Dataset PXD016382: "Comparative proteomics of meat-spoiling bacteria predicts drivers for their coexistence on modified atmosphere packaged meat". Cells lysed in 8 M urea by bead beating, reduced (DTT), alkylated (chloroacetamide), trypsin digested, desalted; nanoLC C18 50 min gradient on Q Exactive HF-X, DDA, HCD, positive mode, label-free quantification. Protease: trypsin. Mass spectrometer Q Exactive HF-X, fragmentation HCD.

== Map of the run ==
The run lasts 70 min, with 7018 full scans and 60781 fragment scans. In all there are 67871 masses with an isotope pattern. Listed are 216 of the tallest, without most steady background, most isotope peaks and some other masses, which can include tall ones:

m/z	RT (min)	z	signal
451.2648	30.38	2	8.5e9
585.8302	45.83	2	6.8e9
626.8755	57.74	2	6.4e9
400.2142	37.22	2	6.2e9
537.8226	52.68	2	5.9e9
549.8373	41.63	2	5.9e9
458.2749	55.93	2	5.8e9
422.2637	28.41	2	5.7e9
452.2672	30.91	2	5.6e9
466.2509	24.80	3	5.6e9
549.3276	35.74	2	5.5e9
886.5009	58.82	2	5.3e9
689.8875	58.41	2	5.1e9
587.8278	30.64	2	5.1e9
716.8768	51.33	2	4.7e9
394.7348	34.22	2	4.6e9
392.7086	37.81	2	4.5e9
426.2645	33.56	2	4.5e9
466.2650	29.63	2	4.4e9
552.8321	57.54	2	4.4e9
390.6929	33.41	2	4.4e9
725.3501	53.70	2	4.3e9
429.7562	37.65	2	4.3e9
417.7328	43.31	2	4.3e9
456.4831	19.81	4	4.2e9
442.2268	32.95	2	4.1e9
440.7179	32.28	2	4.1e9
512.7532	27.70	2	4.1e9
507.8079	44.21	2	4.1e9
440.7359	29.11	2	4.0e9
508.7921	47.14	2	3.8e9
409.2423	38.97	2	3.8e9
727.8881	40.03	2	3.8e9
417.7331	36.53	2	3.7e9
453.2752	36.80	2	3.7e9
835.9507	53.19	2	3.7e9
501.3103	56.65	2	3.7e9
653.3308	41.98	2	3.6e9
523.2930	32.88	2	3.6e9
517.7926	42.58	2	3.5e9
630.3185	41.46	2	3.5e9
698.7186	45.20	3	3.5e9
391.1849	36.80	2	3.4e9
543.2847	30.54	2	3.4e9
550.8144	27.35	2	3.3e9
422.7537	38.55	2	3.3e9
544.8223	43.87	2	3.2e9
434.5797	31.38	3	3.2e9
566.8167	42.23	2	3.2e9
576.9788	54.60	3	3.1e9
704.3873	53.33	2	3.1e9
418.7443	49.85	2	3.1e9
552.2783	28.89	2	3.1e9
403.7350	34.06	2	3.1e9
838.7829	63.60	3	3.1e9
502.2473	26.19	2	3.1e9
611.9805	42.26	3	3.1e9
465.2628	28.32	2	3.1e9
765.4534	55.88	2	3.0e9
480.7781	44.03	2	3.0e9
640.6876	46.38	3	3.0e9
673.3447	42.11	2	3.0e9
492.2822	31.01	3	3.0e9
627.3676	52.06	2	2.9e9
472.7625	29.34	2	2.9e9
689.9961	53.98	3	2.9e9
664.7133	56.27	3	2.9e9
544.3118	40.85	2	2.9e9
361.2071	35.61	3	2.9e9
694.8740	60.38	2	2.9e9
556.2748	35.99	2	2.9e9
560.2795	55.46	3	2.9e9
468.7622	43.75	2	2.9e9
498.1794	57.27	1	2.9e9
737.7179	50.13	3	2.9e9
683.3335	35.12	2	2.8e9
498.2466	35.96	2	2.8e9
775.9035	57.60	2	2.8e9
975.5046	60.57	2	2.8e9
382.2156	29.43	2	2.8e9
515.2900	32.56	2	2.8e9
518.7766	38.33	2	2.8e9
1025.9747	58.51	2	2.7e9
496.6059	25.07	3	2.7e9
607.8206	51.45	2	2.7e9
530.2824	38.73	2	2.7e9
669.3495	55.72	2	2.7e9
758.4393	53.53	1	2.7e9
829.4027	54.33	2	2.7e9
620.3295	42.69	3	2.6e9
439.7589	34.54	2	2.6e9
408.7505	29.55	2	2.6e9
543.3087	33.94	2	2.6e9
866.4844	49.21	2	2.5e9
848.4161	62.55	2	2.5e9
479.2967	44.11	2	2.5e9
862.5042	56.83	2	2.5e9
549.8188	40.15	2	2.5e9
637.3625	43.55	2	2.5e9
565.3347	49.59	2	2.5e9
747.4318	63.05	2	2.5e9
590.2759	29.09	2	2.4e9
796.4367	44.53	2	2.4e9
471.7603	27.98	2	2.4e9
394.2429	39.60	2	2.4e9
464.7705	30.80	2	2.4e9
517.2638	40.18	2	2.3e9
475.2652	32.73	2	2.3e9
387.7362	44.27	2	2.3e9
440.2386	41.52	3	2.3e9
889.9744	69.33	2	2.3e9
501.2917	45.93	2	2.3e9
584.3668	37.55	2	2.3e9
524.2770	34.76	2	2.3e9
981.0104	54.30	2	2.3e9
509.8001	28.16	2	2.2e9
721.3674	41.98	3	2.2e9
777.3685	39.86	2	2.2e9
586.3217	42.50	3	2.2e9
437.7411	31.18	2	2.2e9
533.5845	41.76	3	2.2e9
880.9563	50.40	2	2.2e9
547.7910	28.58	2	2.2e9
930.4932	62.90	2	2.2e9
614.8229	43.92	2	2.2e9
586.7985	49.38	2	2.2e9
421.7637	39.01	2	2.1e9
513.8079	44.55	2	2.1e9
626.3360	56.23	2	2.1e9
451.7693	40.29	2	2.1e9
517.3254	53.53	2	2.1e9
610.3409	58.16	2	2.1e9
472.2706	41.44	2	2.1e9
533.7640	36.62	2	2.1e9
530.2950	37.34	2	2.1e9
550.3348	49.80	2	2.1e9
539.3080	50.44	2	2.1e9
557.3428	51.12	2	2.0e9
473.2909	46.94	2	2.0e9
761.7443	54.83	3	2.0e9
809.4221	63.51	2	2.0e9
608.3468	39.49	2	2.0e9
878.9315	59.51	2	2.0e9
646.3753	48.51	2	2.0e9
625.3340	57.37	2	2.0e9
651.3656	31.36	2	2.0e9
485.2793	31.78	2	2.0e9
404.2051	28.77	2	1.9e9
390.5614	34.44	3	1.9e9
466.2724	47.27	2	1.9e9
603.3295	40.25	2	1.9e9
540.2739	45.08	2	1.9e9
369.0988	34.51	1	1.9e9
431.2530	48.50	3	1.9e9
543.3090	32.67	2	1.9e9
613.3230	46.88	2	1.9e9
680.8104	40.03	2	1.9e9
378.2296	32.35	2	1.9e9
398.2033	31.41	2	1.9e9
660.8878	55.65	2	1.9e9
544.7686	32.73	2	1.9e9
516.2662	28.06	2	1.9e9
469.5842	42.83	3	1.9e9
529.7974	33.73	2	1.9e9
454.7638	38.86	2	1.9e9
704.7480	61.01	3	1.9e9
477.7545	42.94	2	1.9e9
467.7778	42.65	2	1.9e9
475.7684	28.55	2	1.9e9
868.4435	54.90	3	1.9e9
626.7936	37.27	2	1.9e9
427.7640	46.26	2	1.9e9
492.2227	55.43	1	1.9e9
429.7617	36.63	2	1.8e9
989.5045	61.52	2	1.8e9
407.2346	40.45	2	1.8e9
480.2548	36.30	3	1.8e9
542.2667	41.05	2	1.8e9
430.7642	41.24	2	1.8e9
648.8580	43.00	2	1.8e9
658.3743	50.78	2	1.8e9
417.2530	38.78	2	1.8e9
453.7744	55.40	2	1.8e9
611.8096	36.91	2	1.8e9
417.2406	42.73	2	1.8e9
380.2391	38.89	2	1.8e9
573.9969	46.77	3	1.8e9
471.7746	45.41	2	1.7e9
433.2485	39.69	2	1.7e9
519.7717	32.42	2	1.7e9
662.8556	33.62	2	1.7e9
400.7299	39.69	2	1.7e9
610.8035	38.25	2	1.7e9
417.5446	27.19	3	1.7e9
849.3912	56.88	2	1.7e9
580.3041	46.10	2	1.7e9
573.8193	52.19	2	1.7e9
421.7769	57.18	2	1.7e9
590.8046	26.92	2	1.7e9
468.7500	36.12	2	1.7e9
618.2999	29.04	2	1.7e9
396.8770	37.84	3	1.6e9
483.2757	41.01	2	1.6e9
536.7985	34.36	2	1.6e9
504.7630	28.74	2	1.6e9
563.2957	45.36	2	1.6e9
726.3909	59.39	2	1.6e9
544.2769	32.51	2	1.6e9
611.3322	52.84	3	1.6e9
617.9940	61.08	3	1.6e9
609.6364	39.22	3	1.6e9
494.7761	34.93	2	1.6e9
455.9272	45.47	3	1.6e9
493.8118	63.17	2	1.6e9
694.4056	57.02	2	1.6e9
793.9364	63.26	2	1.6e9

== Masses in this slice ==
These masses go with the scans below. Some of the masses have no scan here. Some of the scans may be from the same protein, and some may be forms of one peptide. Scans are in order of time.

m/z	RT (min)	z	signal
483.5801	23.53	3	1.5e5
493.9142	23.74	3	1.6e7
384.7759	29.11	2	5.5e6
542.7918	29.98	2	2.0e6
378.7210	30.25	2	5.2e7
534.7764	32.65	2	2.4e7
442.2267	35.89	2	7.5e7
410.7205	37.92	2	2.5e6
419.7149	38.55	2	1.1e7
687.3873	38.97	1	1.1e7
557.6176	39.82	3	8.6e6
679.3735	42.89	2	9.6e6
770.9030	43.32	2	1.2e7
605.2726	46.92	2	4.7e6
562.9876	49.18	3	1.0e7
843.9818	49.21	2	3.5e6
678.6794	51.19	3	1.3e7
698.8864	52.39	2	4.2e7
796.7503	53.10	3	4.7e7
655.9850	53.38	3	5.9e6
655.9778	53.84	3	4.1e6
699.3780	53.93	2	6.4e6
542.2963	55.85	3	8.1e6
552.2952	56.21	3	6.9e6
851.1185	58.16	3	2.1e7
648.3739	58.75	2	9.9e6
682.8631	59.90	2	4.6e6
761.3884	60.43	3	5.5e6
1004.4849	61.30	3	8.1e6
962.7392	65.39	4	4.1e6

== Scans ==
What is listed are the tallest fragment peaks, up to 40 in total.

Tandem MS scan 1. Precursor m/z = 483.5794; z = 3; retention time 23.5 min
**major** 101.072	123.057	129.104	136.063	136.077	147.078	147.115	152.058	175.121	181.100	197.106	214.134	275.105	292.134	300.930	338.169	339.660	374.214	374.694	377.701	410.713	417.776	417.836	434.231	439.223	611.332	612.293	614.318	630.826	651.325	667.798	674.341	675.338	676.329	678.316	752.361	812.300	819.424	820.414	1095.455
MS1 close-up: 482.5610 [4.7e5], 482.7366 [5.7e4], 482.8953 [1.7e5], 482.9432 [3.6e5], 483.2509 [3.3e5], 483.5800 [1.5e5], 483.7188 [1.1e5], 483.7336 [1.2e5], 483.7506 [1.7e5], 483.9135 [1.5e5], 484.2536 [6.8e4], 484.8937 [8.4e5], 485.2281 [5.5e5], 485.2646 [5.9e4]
Fragment ions:
mz,ion
630.826,y12^2+
674.341,y13^2+
175.121,y1
101.072,immonium Q
374.214,y3
Leading candidate: TSSDRVAAASEQAR
Match probability: 90%

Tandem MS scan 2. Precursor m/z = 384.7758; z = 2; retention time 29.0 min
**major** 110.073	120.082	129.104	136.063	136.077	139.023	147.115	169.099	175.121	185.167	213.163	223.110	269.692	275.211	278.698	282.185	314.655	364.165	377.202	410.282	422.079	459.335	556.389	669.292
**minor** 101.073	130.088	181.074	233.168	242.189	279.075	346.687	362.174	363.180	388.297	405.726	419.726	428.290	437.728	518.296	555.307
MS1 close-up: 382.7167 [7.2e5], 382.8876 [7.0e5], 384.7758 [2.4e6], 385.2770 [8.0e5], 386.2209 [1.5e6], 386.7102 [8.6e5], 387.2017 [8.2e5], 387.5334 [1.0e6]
Fragment ions:
mz,ion
185.167,a2
556.389,y5
278.698,y5^2+
129.104,y1-18
213.163,b2
147.115,y1
275.211,y2
169.099,internal PA
282.185,internal PAI
459.335,y4
410.282,internal PAIK
388.297,y3
242.189,internal IK
130.088,y1-17
Leading candidate: LVPAIKK
Match probability: 90%

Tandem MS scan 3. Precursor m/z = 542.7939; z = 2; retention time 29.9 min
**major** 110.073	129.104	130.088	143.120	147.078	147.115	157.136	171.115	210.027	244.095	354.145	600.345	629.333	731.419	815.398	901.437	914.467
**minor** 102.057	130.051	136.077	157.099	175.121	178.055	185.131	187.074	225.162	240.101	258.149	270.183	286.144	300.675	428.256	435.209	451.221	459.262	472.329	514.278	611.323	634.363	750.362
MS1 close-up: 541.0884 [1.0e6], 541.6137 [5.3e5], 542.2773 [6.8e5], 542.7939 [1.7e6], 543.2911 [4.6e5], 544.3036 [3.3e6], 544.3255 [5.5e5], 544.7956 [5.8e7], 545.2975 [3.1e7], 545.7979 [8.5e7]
Fragment ions: no ion series assigned
Leading candidate: unknown

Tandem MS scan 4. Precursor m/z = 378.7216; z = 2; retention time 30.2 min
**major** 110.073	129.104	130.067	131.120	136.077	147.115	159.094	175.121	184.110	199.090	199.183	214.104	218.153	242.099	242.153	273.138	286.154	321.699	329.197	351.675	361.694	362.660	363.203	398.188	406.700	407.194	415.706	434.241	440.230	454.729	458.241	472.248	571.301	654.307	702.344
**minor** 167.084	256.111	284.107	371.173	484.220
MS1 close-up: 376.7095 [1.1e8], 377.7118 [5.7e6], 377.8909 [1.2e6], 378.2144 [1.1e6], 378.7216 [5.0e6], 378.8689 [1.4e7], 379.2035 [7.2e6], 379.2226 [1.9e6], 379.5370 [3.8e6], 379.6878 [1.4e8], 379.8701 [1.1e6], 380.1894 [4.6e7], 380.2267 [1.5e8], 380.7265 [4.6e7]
Fragment ions:
mz,ion
321.699,y6^2+
218.153,y2
147.115,y1
129.104,y1-18
184.110,a2
Leading candidate: NPIDVAK
Match probability: 50%

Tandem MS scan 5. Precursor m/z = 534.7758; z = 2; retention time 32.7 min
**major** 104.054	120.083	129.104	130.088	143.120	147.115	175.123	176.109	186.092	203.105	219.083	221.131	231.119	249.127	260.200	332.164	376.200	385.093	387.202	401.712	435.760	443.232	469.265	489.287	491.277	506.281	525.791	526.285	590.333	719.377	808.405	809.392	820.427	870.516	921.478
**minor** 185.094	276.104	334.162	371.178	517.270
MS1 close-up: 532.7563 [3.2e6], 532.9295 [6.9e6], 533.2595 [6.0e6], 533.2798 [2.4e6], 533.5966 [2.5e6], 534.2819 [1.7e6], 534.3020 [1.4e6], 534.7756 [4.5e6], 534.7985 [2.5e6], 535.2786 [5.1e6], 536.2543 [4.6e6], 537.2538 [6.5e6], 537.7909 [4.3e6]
Fragment ions:
mz,ion
820.427,y7
120.083,immonium F
590.333,y5
221.131,a2
719.377,y6
921.478,y8
249.127,b2
401.712,y7-18^2+
231.119,b2-18
489.287,y4
376.200,y3
203.105,internal TT
332.164,b3-18
175.123,y1
185.094,internal TT-18
Leading candidate: FTTETINSR
Match probability: 99%

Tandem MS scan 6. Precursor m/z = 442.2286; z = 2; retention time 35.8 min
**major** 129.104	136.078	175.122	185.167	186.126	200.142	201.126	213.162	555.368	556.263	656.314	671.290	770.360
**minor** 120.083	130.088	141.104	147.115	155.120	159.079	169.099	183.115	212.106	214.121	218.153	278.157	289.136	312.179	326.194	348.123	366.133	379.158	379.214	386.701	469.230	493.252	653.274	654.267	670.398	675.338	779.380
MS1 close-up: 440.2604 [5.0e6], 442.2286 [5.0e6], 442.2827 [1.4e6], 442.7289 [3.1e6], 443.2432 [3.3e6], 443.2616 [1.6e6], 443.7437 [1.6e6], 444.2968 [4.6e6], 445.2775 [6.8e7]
Fragment ions:
mz,ion
671.290,y5
185.167,a2
556.263,y4
770.360,y6
175.122,y1
213.162,b2
136.078,immonium Y
289.136,y2-17
653.274,y5-18
469.230,y3
348.123,internal DSY-18
654.267,y5-17
366.133,internal DSY
Leading candidate: LVDSYMR
Match probability: 99%

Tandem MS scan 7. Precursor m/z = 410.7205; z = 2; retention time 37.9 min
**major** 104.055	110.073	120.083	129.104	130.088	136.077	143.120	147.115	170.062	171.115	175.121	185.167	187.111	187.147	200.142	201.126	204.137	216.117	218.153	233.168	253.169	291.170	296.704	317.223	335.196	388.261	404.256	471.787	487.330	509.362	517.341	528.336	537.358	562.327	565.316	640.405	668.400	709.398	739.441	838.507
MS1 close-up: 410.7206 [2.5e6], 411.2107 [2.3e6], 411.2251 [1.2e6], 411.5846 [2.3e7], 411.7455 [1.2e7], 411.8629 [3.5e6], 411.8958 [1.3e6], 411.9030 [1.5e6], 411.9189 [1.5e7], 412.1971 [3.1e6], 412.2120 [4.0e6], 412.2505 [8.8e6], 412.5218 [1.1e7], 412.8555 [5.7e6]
Fragment ions:
mz,ion
104.055,immonium M
129.104,y1-18
147.115,y1
291.170,y3
130.088,y1-17
404.256,y4
517.341,y5
187.111,y2-17
204.137,y2
Leading candidate: DGMILSGK
Match probability: 99%

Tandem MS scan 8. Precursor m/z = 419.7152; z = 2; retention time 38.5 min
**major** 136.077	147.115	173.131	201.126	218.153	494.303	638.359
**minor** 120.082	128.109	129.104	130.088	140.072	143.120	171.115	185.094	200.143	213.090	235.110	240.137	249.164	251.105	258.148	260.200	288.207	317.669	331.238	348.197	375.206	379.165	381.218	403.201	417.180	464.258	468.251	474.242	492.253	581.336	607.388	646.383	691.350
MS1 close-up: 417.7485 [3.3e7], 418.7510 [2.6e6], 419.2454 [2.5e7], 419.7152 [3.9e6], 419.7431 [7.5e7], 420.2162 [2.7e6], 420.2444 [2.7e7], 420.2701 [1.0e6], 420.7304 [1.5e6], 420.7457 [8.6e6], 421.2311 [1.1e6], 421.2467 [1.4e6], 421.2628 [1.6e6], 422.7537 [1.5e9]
Fragment ions:
mz,ion
147.115,y1
201.126,y2-17
218.153,y2
120.082,immonium F
130.088,y1-17
317.669,y6^2+
691.350,y7
Leading candidate: FGPGFDAK
Match probability: 95%

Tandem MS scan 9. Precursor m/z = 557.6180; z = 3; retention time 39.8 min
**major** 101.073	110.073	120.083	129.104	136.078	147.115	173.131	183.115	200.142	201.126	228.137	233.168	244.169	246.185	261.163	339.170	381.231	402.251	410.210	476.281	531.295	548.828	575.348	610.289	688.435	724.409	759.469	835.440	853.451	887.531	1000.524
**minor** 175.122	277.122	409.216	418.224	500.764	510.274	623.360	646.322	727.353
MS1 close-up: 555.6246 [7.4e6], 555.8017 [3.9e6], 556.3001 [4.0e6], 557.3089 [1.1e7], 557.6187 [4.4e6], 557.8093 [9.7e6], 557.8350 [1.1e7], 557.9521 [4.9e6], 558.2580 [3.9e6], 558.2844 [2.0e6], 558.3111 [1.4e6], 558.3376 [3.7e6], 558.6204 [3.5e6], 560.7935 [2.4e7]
Fragment ions:
mz,ion
173.131,a2
101.073,immonium Q
183.115,b2-18
201.126,b2
402.251,y3
110.073,immonium H
531.295,y4
727.353,y12-17^2+
175.122,y1
646.322,y5
Leading candidate: SLQAHLIDM[Oxidation]DEVQR
Match probability: 90%
Likely co-fragmented peptide: QVQAIVTEVK (2+), giving y1 147.115, b2 228.137, y2 246.185, y4 476.281, y5 575.348, y6 688.435, y7 759.469, y8 887.531

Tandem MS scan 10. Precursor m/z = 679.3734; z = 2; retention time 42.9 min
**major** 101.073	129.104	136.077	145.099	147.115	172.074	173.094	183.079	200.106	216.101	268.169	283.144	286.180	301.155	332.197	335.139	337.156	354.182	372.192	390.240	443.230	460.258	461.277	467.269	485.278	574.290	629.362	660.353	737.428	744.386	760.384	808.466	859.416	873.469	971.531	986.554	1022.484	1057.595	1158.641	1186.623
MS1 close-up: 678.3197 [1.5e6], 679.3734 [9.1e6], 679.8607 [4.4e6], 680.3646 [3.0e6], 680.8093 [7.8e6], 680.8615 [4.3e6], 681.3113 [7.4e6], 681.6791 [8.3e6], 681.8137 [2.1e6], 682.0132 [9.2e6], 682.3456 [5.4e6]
Fragment ions:
mz,ion
873.469,y7
200.106,b2
760.384,y6
1158.641,y10
986.554,y8
354.182,b4-18
183.079,b2-17
283.144,b3-18
301.155,b3
1057.595,y9
372.192,b4
286.180,internal TAI
101.073,immonium Q
147.115,y1
129.104,y1-18
460.258,y4
485.278,b5
332.197,y3
467.269,b5-18
443.230,y4-17
268.169,internal TAI-18
Leading candidate: AQTAILWNQNAK
Match probability: 99%
Likely co-fragmented peptide: TASQYAYLASGVK (2+), giving b2 173.094, y4 390.240, y5 461.277, y7 737.428, y8 808.466, y9 971.531, y11 1186.623

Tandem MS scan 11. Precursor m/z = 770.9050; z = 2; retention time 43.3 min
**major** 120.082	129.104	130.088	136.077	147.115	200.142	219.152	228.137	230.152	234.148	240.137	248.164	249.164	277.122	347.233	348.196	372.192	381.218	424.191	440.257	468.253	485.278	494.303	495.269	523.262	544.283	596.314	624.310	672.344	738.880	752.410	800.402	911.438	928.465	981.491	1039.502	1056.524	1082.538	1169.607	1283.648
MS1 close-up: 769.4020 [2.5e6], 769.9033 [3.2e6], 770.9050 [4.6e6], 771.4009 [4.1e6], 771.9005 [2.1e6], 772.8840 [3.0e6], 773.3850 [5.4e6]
Fragment ions:
mz,ion
234.148,y2
1056.524,y8
381.218,y3
928.465,y7
240.137,b3-18
228.137,internal LN
1039.502,y8-17
120.082,immonium F
147.115,y1
544.283,y4
1169.607,y9
129.104,y1-18
800.402,y6
372.192,b4
136.077,immonium Y
230.152,a3
911.438,y7-17
672.344,y5
485.278,b5
200.142,internal LN-28
1283.648,y10
596.314,b6-17
130.088,y1-17
468.253,b5-17
Leading candidate: GSLNLQQQQYFSK
Match probability: 99%

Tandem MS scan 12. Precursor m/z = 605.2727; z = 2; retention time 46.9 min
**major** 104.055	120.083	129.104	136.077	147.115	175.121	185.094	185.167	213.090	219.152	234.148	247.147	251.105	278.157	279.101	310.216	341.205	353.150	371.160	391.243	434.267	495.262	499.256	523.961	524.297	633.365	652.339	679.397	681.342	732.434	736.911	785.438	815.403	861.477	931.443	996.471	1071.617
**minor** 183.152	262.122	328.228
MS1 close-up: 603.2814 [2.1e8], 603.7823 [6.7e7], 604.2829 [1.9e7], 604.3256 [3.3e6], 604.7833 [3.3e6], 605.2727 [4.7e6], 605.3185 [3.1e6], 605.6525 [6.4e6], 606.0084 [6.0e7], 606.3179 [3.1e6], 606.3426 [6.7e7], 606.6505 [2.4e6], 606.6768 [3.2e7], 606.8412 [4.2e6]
Fragment ions:
mz,ion
120.083,immonium F
129.104,y1-18
136.077,immonium Y
234.148,y2
147.115,y1
681.342,y6
931.443,y8
279.101,b2
495.262,y5
251.105,a2
262.122,internal GGF
Leading candidate: YDSYWGGFSK
Match probability: 99%
Likely co-fragmented peptide: VFPDGTKPIEVAQSISK (3+), giving b2 247.147, y4 434.267, y6 633.365, y7 732.434, y8 861.477, y10 1071.617

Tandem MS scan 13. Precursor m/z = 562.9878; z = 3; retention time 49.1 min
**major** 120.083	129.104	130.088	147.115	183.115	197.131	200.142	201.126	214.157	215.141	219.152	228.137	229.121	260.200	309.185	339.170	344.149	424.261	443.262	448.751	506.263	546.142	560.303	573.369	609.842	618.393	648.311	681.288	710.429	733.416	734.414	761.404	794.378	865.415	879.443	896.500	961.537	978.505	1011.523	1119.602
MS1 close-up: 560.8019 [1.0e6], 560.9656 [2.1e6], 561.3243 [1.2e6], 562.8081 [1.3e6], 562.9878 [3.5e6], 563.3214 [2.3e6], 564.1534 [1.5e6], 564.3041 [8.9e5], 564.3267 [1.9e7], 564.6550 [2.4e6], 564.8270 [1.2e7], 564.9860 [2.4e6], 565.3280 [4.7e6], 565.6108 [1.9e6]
Fragment ions:
mz,ion
147.115,y1
129.104,y1-18
130.088,y1-17
733.416,y6
339.170,b3-17
560.303,y10^2+
344.149,internal DID
1119.602,y10
214.157,a2
618.393,y5
609.842,y11^2+
961.537,y8
Leading candidate: QLNIVSADIDTLKEK
Match probability: 90%

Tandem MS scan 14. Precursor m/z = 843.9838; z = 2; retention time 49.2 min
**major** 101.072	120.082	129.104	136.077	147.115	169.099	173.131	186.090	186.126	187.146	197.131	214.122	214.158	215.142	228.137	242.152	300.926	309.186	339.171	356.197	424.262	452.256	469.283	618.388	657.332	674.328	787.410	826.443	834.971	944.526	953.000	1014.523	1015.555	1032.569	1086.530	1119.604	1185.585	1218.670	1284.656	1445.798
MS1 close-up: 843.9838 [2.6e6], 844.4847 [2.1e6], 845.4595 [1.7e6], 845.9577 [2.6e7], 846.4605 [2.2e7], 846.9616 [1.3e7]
Same neutral mass as scan 13, at another charge and at about the same time. Recurring here: that scan's y1, y5 and y10.
Fragment ions:
mz,ion
1119.604,y10
1218.670,y11
834.971,precursor-18^2+
339.171,b3-17
242.152,b2
214.158,a2
356.197,b3
452.256,b4-17
197.131,internal TL-18
215.142,internal TL
469.283,b4
1445.798,y13
147.115,y1
129.104,y1-18
1032.569,y9
101.072,a1
228.137,internal LN
187.146,internal TL-28
618.388,y5
Leading candidate: QLNIVSADIDTLKEK
Match probability: 90%

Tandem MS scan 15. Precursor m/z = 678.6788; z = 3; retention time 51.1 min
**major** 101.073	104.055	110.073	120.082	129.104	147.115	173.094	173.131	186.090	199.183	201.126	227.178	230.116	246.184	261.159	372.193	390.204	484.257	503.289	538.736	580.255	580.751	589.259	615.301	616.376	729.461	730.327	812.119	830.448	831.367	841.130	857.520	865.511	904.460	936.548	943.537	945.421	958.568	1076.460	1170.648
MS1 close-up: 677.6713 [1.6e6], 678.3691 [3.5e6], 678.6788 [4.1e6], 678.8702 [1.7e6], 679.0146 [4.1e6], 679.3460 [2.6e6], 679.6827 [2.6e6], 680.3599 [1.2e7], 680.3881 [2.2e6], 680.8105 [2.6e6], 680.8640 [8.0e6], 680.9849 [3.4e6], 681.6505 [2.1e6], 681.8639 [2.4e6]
Fragment ions:
mz,ion
945.421,b8
616.376,y5
104.055,immonium M
503.289,y4
261.159,y2
129.104,y1-18
729.461,y6
958.568,y8
730.327,b6
199.183,internal IL-28
147.115,y1
390.204,y3
484.257,b4
857.520,y7
372.193,y3-18
1076.460,b9
580.751,b10-17^2+
615.301,b5
227.178,internal IL
538.736,b9^2+
580.255,b10-18^2+
230.116,internal TQ
101.073,immonium Q
589.259,b10^2+
Leading candidate: RTPEMDTNMTQILLENK
Match probability: 99%

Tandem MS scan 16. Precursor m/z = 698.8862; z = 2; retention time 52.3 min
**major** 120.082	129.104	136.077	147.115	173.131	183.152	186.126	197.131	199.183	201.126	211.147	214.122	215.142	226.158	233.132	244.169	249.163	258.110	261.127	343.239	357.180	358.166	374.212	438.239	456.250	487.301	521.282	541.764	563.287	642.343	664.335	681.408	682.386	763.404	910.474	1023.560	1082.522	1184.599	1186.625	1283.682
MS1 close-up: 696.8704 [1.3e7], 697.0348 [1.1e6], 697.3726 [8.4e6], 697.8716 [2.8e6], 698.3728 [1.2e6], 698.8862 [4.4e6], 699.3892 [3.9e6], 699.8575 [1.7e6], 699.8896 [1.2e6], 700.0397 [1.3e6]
Fragment ions:
mz,ion
910.474,y8
374.212,b3
261.127,internal PY
1023.560,y9
642.343,y11^2+
233.132,internal PY-28
763.404,y7
664.335,y6
1186.625,y10
211.147,b2
136.077,immonium Y
183.152,a2
129.104,y1-18
173.131,internal VT-28
147.115,y1
201.126,internal VT
120.082,immonium F
521.282,internal PYLF
563.287,y5
1283.682,y11
487.301,b4
Leading candidate: IPYLFVTNNSTK
Match probability: 99%

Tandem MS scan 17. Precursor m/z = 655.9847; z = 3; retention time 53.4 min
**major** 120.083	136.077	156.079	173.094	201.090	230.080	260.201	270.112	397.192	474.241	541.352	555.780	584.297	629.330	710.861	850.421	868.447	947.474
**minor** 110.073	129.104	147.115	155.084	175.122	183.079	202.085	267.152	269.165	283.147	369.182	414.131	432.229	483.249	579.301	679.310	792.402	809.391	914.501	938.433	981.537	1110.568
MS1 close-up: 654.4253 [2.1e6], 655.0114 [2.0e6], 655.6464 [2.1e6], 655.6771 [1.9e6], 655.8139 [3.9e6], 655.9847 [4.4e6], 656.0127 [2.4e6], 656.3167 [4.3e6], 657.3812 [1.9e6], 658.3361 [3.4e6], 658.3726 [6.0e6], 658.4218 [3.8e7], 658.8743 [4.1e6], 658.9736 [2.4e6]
Fragment ions:
mz,ion
136.077,immonium Y
120.083,immonium F
868.447,y8
230.080,b2
584.297,y5
710.861,y12^2+
629.330,y11^2+
981.537,y9
1110.568,y10
110.073,immonium H
202.085,a2
483.249,y4
414.131,b4-18
175.122,y1
Leading candidate: NDDSIYFELGNITHNGR picked at isotope +1
Match probability: 99%

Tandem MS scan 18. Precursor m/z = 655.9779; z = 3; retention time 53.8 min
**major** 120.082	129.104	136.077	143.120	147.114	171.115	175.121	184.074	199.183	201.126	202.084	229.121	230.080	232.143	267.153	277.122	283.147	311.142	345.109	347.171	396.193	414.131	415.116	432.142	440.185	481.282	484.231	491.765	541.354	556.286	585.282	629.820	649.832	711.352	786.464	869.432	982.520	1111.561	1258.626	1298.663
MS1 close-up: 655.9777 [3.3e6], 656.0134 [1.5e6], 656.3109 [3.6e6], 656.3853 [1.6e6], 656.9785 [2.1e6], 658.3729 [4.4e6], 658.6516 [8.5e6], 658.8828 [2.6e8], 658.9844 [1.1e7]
Fragment ions:
mz,ion
232.143,y2
869.432,y8
120.082,immonium F
230.080,b2
136.077,immonium Y
711.352,y12^2+
143.120,internal LG-28
585.282,y5
171.115,internal LG
347.171,y3
629.820,y11^2+
283.147,internal YF-28
414.131,b4-18
982.520,y9
277.122,internal FE
491.765,y9^2+
175.121,y1
1111.561,y10
202.084,a2
201.126,internal SI
432.142,b4
440.185,internal YFE
484.231,y4
311.142,internal YF
345.109,b3
556.286,y10^2+
415.116,b4-17
1258.626,y11
Leading candidate: NDDSIYFELGNITHN[Deamidated]GR
Match probability: 99%

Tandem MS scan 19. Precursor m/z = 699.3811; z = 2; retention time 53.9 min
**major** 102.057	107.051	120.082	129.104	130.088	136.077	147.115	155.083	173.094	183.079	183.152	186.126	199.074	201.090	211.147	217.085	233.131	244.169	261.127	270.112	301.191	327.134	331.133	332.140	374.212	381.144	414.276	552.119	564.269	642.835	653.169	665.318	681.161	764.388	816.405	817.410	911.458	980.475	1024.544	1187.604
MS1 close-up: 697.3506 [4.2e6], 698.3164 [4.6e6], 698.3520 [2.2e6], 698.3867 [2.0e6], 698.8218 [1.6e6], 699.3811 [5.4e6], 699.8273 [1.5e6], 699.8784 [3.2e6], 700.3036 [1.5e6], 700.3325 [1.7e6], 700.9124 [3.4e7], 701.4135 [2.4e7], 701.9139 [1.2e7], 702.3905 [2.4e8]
Fragment ions:
mz,ion
374.212,b3
911.458,y8
136.077,immonium Y
120.082,immonium F
1024.544,y9
665.318,y6
147.115,y1
764.388,y7
211.147,b2
129.104,y1-18
1187.604,y10
642.835,y11^2+
183.152,a2
130.088,y1-17
564.269,y5
Leading candidate: IPYLFVTN[Deamidated]NSTK
Match probability: 45%
Not ruled out: IPYLFVTNN[Deamidated]STK 45%
The site of the modification is ambiguous.

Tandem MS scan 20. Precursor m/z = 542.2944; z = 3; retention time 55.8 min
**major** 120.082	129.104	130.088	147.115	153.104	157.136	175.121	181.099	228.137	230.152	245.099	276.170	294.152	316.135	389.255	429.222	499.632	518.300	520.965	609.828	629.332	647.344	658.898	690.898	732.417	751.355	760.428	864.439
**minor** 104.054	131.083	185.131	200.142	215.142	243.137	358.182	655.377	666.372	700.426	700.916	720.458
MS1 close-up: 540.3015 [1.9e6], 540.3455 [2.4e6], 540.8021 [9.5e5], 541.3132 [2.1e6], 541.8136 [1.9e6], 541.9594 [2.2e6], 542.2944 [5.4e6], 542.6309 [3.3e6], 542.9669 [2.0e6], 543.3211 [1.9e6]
Fragment ions:
mz,ion
647.344,y5
120.082,immonium F
760.428,y6
518.300,y4
864.439,b7
389.255,y3
609.828,y10-17^2+
751.355,b6
228.137,internal NL
629.332,y5-18
276.170,y2
175.121,y1
243.137,internal IE
200.142,internal NL-28
215.142,internal IT
104.054,immonium M
Leading candidate: MKETFNLIEEITR picked at isotope +1
Match probability: 99%

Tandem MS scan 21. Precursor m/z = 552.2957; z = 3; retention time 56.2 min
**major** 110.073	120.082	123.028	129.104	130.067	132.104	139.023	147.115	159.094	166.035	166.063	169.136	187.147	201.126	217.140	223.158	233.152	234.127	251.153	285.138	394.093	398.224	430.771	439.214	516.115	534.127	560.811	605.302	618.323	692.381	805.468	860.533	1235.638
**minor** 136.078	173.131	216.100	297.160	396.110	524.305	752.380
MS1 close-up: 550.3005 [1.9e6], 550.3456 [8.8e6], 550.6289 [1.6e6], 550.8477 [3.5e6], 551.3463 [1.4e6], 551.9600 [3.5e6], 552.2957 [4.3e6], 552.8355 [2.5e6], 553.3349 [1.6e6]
Fragment ions:
mz,ion
159.094,immonium W
132.104,y1
233.152,y2
618.323,b11^2+
1235.638,b11
110.073,immonium H
805.468,b7
560.811,b10^2+
692.381,b6
297.160,b5^2+
Leading candidate: KPTHEVLSLDDWTI picked at isotope +1
Match probability: 99%

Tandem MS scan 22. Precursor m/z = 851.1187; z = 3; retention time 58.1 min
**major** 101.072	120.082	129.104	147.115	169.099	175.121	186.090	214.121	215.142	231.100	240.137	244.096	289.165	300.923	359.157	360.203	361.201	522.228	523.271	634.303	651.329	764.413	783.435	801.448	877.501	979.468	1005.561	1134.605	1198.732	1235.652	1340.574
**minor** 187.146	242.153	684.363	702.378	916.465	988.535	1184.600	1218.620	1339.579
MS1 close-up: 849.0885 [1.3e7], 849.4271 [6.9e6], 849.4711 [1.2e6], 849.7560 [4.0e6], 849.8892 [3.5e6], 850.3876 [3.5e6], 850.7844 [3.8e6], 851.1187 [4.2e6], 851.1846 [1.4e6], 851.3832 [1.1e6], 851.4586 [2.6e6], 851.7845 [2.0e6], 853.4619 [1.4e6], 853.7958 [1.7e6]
Fragment ions:
mz,ion
764.413,y6
651.329,y5
523.271,y4
360.203,y3
877.501,y7
1005.561,y8
289.165,y2
1235.652,y10
1134.605,y9
175.121,y1
240.137,b2-18
801.448,b7
231.100,internal TE
215.142,internal TL
244.096,internal DQ
634.303,y5-17
783.435,b7-18
186.090,internal AN
101.072,immonium Q
1184.600,b11-18
702.378,b6
1218.620,y10-17
242.153,internal QL
988.535,y8-17
916.465,b8
684.363,b6-18
187.146,internal TL-28
Leading candidate: EKTETLVDQASLTEQLLQYANR picked at isotope +1
Match probability: 99%

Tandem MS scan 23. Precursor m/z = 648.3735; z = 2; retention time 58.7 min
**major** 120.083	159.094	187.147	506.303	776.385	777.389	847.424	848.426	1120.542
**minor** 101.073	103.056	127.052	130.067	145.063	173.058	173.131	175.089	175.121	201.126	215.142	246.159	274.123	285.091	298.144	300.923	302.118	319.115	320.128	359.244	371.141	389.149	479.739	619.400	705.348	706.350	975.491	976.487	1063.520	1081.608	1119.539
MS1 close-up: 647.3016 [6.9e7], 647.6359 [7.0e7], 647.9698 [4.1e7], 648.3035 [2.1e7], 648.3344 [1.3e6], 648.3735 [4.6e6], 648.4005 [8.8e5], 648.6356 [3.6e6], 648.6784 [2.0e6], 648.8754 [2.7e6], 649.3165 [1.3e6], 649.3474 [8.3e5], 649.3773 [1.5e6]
Fragment ions:
mz,ion
120.083,immonium F
187.147,a2
506.303,y4
215.142,b2
1081.608,y9
Leading candidate: TLTDFVIPYVK
Match probability: 60%

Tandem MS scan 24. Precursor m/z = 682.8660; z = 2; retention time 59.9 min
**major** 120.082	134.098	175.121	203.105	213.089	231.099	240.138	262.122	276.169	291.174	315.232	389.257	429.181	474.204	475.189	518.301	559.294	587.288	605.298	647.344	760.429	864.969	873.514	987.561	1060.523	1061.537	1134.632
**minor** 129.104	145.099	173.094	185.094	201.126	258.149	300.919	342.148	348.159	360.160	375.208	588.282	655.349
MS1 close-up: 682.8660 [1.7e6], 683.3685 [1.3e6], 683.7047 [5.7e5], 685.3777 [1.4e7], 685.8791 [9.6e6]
Fragment ions:
mz,ion
760.429,y6
647.344,y5
120.082,immonium F
987.561,y8
873.514,y7
587.288,b5-18
262.122,internal FN
1134.632,y9
474.204,b4-18
605.298,b5
518.301,y4
213.089,b2-18
175.121,y1
231.099,b2
389.257,y3
203.105,a2
276.169,y2
475.189,b4-17
375.208,internal FNL
360.160,b3-18
Leading candidate: ETFNLIEEITR
Match probability: 99%

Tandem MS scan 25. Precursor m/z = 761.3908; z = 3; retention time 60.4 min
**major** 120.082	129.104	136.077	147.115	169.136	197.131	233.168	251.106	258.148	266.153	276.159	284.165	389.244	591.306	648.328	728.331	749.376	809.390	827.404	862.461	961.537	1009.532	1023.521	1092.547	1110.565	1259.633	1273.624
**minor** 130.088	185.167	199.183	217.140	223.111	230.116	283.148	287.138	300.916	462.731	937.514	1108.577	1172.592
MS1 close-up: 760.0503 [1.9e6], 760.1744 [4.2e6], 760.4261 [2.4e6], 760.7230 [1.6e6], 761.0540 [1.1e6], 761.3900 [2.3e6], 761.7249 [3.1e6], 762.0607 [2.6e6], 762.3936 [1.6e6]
Fragment ions:
mz,ion
749.376,y7
120.082,immonium F
648.328,y6
136.077,immonium Y
827.404,b7
862.461,y8
1009.532,y9
169.136,internal VP-28
197.131,internal VP
266.153,internal PVS-18
284.165,internal PVS
147.115,y1
1259.633,y11
728.331,b6
276.159,y2
1273.624,b11
129.104,y1-18
591.306,y5
809.390,b7-18
1110.565,b10
1092.547,b10-18
389.244,y3
251.106,internal YS
1023.521,b9
258.148,y2-18
130.088,y1-17
223.111,internal YS-28
1172.592,y10
462.731,b8^2+
Leading candidate: DKYSSFVPVSYFLTGSDIEK
Match probability: 99%

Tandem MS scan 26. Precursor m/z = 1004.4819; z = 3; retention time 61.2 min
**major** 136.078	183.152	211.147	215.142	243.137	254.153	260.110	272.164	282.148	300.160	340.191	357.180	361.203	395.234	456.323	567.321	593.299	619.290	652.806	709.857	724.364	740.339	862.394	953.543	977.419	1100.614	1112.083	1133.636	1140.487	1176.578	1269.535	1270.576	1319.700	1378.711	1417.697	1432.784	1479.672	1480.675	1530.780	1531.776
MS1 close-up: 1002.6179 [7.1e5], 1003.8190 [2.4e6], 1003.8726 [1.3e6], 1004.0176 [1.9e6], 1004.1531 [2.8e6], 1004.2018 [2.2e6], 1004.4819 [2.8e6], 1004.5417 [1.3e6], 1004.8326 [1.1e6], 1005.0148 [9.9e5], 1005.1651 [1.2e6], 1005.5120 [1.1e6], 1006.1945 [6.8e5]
Fragment ions:
mz,ion
1480.675,y11 M+1
1479.672,y11
740.339,y11^2+
862.394,y6
243.137,b2
1140.487,y8
340.191,internal PLE
1531.776,b12 M+1
1269.535,y9
1530.780,b12
215.142,a2
652.806,b10^2+
977.419,y7
1417.697,b11
619.290,y4
357.180,b3
361.203,y2
136.078,immonium Y
Leading candidate: LENYINEHYQLLPLEYDGWEEWR picked at isotope +2
Match probability: 98%

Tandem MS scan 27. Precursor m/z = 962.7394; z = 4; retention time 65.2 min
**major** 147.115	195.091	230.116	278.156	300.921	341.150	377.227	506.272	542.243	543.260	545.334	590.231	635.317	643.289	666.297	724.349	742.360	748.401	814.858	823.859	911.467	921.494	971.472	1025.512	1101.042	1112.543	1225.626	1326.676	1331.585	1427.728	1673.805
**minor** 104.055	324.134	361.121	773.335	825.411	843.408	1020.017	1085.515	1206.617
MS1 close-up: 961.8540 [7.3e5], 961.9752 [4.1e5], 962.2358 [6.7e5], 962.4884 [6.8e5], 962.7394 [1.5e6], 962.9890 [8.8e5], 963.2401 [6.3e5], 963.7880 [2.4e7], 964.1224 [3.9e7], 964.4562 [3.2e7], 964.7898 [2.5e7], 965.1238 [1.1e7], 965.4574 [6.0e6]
Fragment ions:
mz,ion
1025.512,b19-18^2+
921.494,b8
1101.042,y20^2+
147.115,y1
545.334,y5
104.055,immonium M
1206.617,b11
Leading candidate: NLTINHDIPTSPDQVYTSAMATADYLSLHMPLSTK picked at isotope +2
Match probability: 60%

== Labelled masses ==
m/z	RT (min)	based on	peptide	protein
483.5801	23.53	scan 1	TSSDRVAAASEQAR	ezrA
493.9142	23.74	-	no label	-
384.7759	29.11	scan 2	LVPAIKK	AI-2E family transporter (A0AB35G1J3)
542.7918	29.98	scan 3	no label	-
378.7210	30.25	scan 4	NPIDVAK (only a guess)	Acid sugar phosphatase (A0AB35FWK0), if the peptide is right
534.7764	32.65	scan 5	FTTETINSR	AI-2E family transporter (A0AB35G1J3)
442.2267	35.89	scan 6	LVDSYMR	ezrA
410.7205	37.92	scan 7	DGMILSGK	Acyltransferase (A0AB35G1L5)
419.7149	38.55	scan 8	FGPGFDAK	Acyltransferase (A0AB35G1L5)
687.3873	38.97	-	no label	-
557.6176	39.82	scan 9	SLQAHLIDM[Oxidation]DEVQR	ezrA
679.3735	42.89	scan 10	AQTAILWNQNAK	Acyltransferase (A0AB35G1L5)
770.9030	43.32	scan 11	GSLNLQQQQYFSK	Acyltransferase (A0AB35G1L5)
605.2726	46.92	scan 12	YDSYWGGFSK	Acyltransferase (A0AB35G1L5)
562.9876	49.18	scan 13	QLNIVSADIDTLKEK	ezrA
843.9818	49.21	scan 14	QLNIVSADIDTLKEK	ezrA
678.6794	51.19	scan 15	RTPEMDTNMTQILLENK	a variant or close relative of Uncharacterized protein (A0AB35FYB3)
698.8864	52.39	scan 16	IPYLFVTNNSTK	Acid sugar phosphatase (A0AB35FWK0)
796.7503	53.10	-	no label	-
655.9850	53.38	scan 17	NDDSIYFELGNITHNGR picked at isotope +1	Uncharacterized protein (A0AB35FYB3)
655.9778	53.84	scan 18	NDDSIYFELGNITHN[Deamidated]GR	Uncharacterized protein (A0AB35FYB3)
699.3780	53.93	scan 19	IPYLFVTN[Deamidated]NSTK (site uncertain)	Acid sugar phosphatase (A0AB35FWK0)
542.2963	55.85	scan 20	MKETFNLIEEITR picked at isotope +1	Uncharacterized protein (A0AB35FYB3)
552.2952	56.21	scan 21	KPTHEVLSLDDWTI picked at isotope +1	Acid sugar phosphatase (A0AB35FWK0)
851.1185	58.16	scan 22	EKTETLVDQASLTEQLLQYANR picked at isotope +1	ezrA
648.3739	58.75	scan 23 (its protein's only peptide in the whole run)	TLTDFVIPYVK (uncertain)	GNAT family N-acetyltransferase (A0AB35FYE8), if the peptide is right (rests on one peptide)
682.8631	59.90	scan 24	ETFNLIEEITR	Uncharacterized protein (A0AB35FYB3)
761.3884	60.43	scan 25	DKYSSFVPVSYFLTGSDIEK	Acyltransferase (A0AB35G1L5)
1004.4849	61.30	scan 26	LENYINEHYQLLPLEYDGWEEWR picked at isotope +2	Uncharacterized protein (A0AB35FYB3)
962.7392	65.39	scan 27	NLTINHDIPTSPDQVYTSAMATADYLSLHMPLSTK picked at isotope +2 (uncertain)	Acid sugar phosphatase (A0AB35FWK0), if the peptide is right

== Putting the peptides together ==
- Scans 1, 6, 9, 13, 14 and 22: 5 peptides of Septation ring formation regulator EzrA (ezrA, A0ABS7V274). These scans cover residues 463-511, 514-527 and 558-564 of its 570 residues.
- Scans 2 and 5: 2 peptides of AI-2E family transporter (KII88_08505, A0AB35G1J3). These scans cover residues 124-132 and 196-202 of its 372 residues.
- Scans 7, 8, 10, 11, 12 and 25: 6 peptides of Acyltransferase (KII88_09665, A0AB35G1L5). These scans cover residues 55-62, 744-756, 776-783, 813-824, 833-852 and 862-871 of its 970 residues.
- Scans 15, 17, 18, 20, 24 and 26: 5 peptides of Uncharacterized protein (KII88_01945, A0AB35FYB3) or of its close relatives.
- Scans 16, 19 and 21: 2 peptides of Acid sugar phosphatase (KII88_00075, A0AB35FWK0). These scans cover residues 37-48 and 244-257 of its 257 residues. Scans 4 and 27 may belong here too.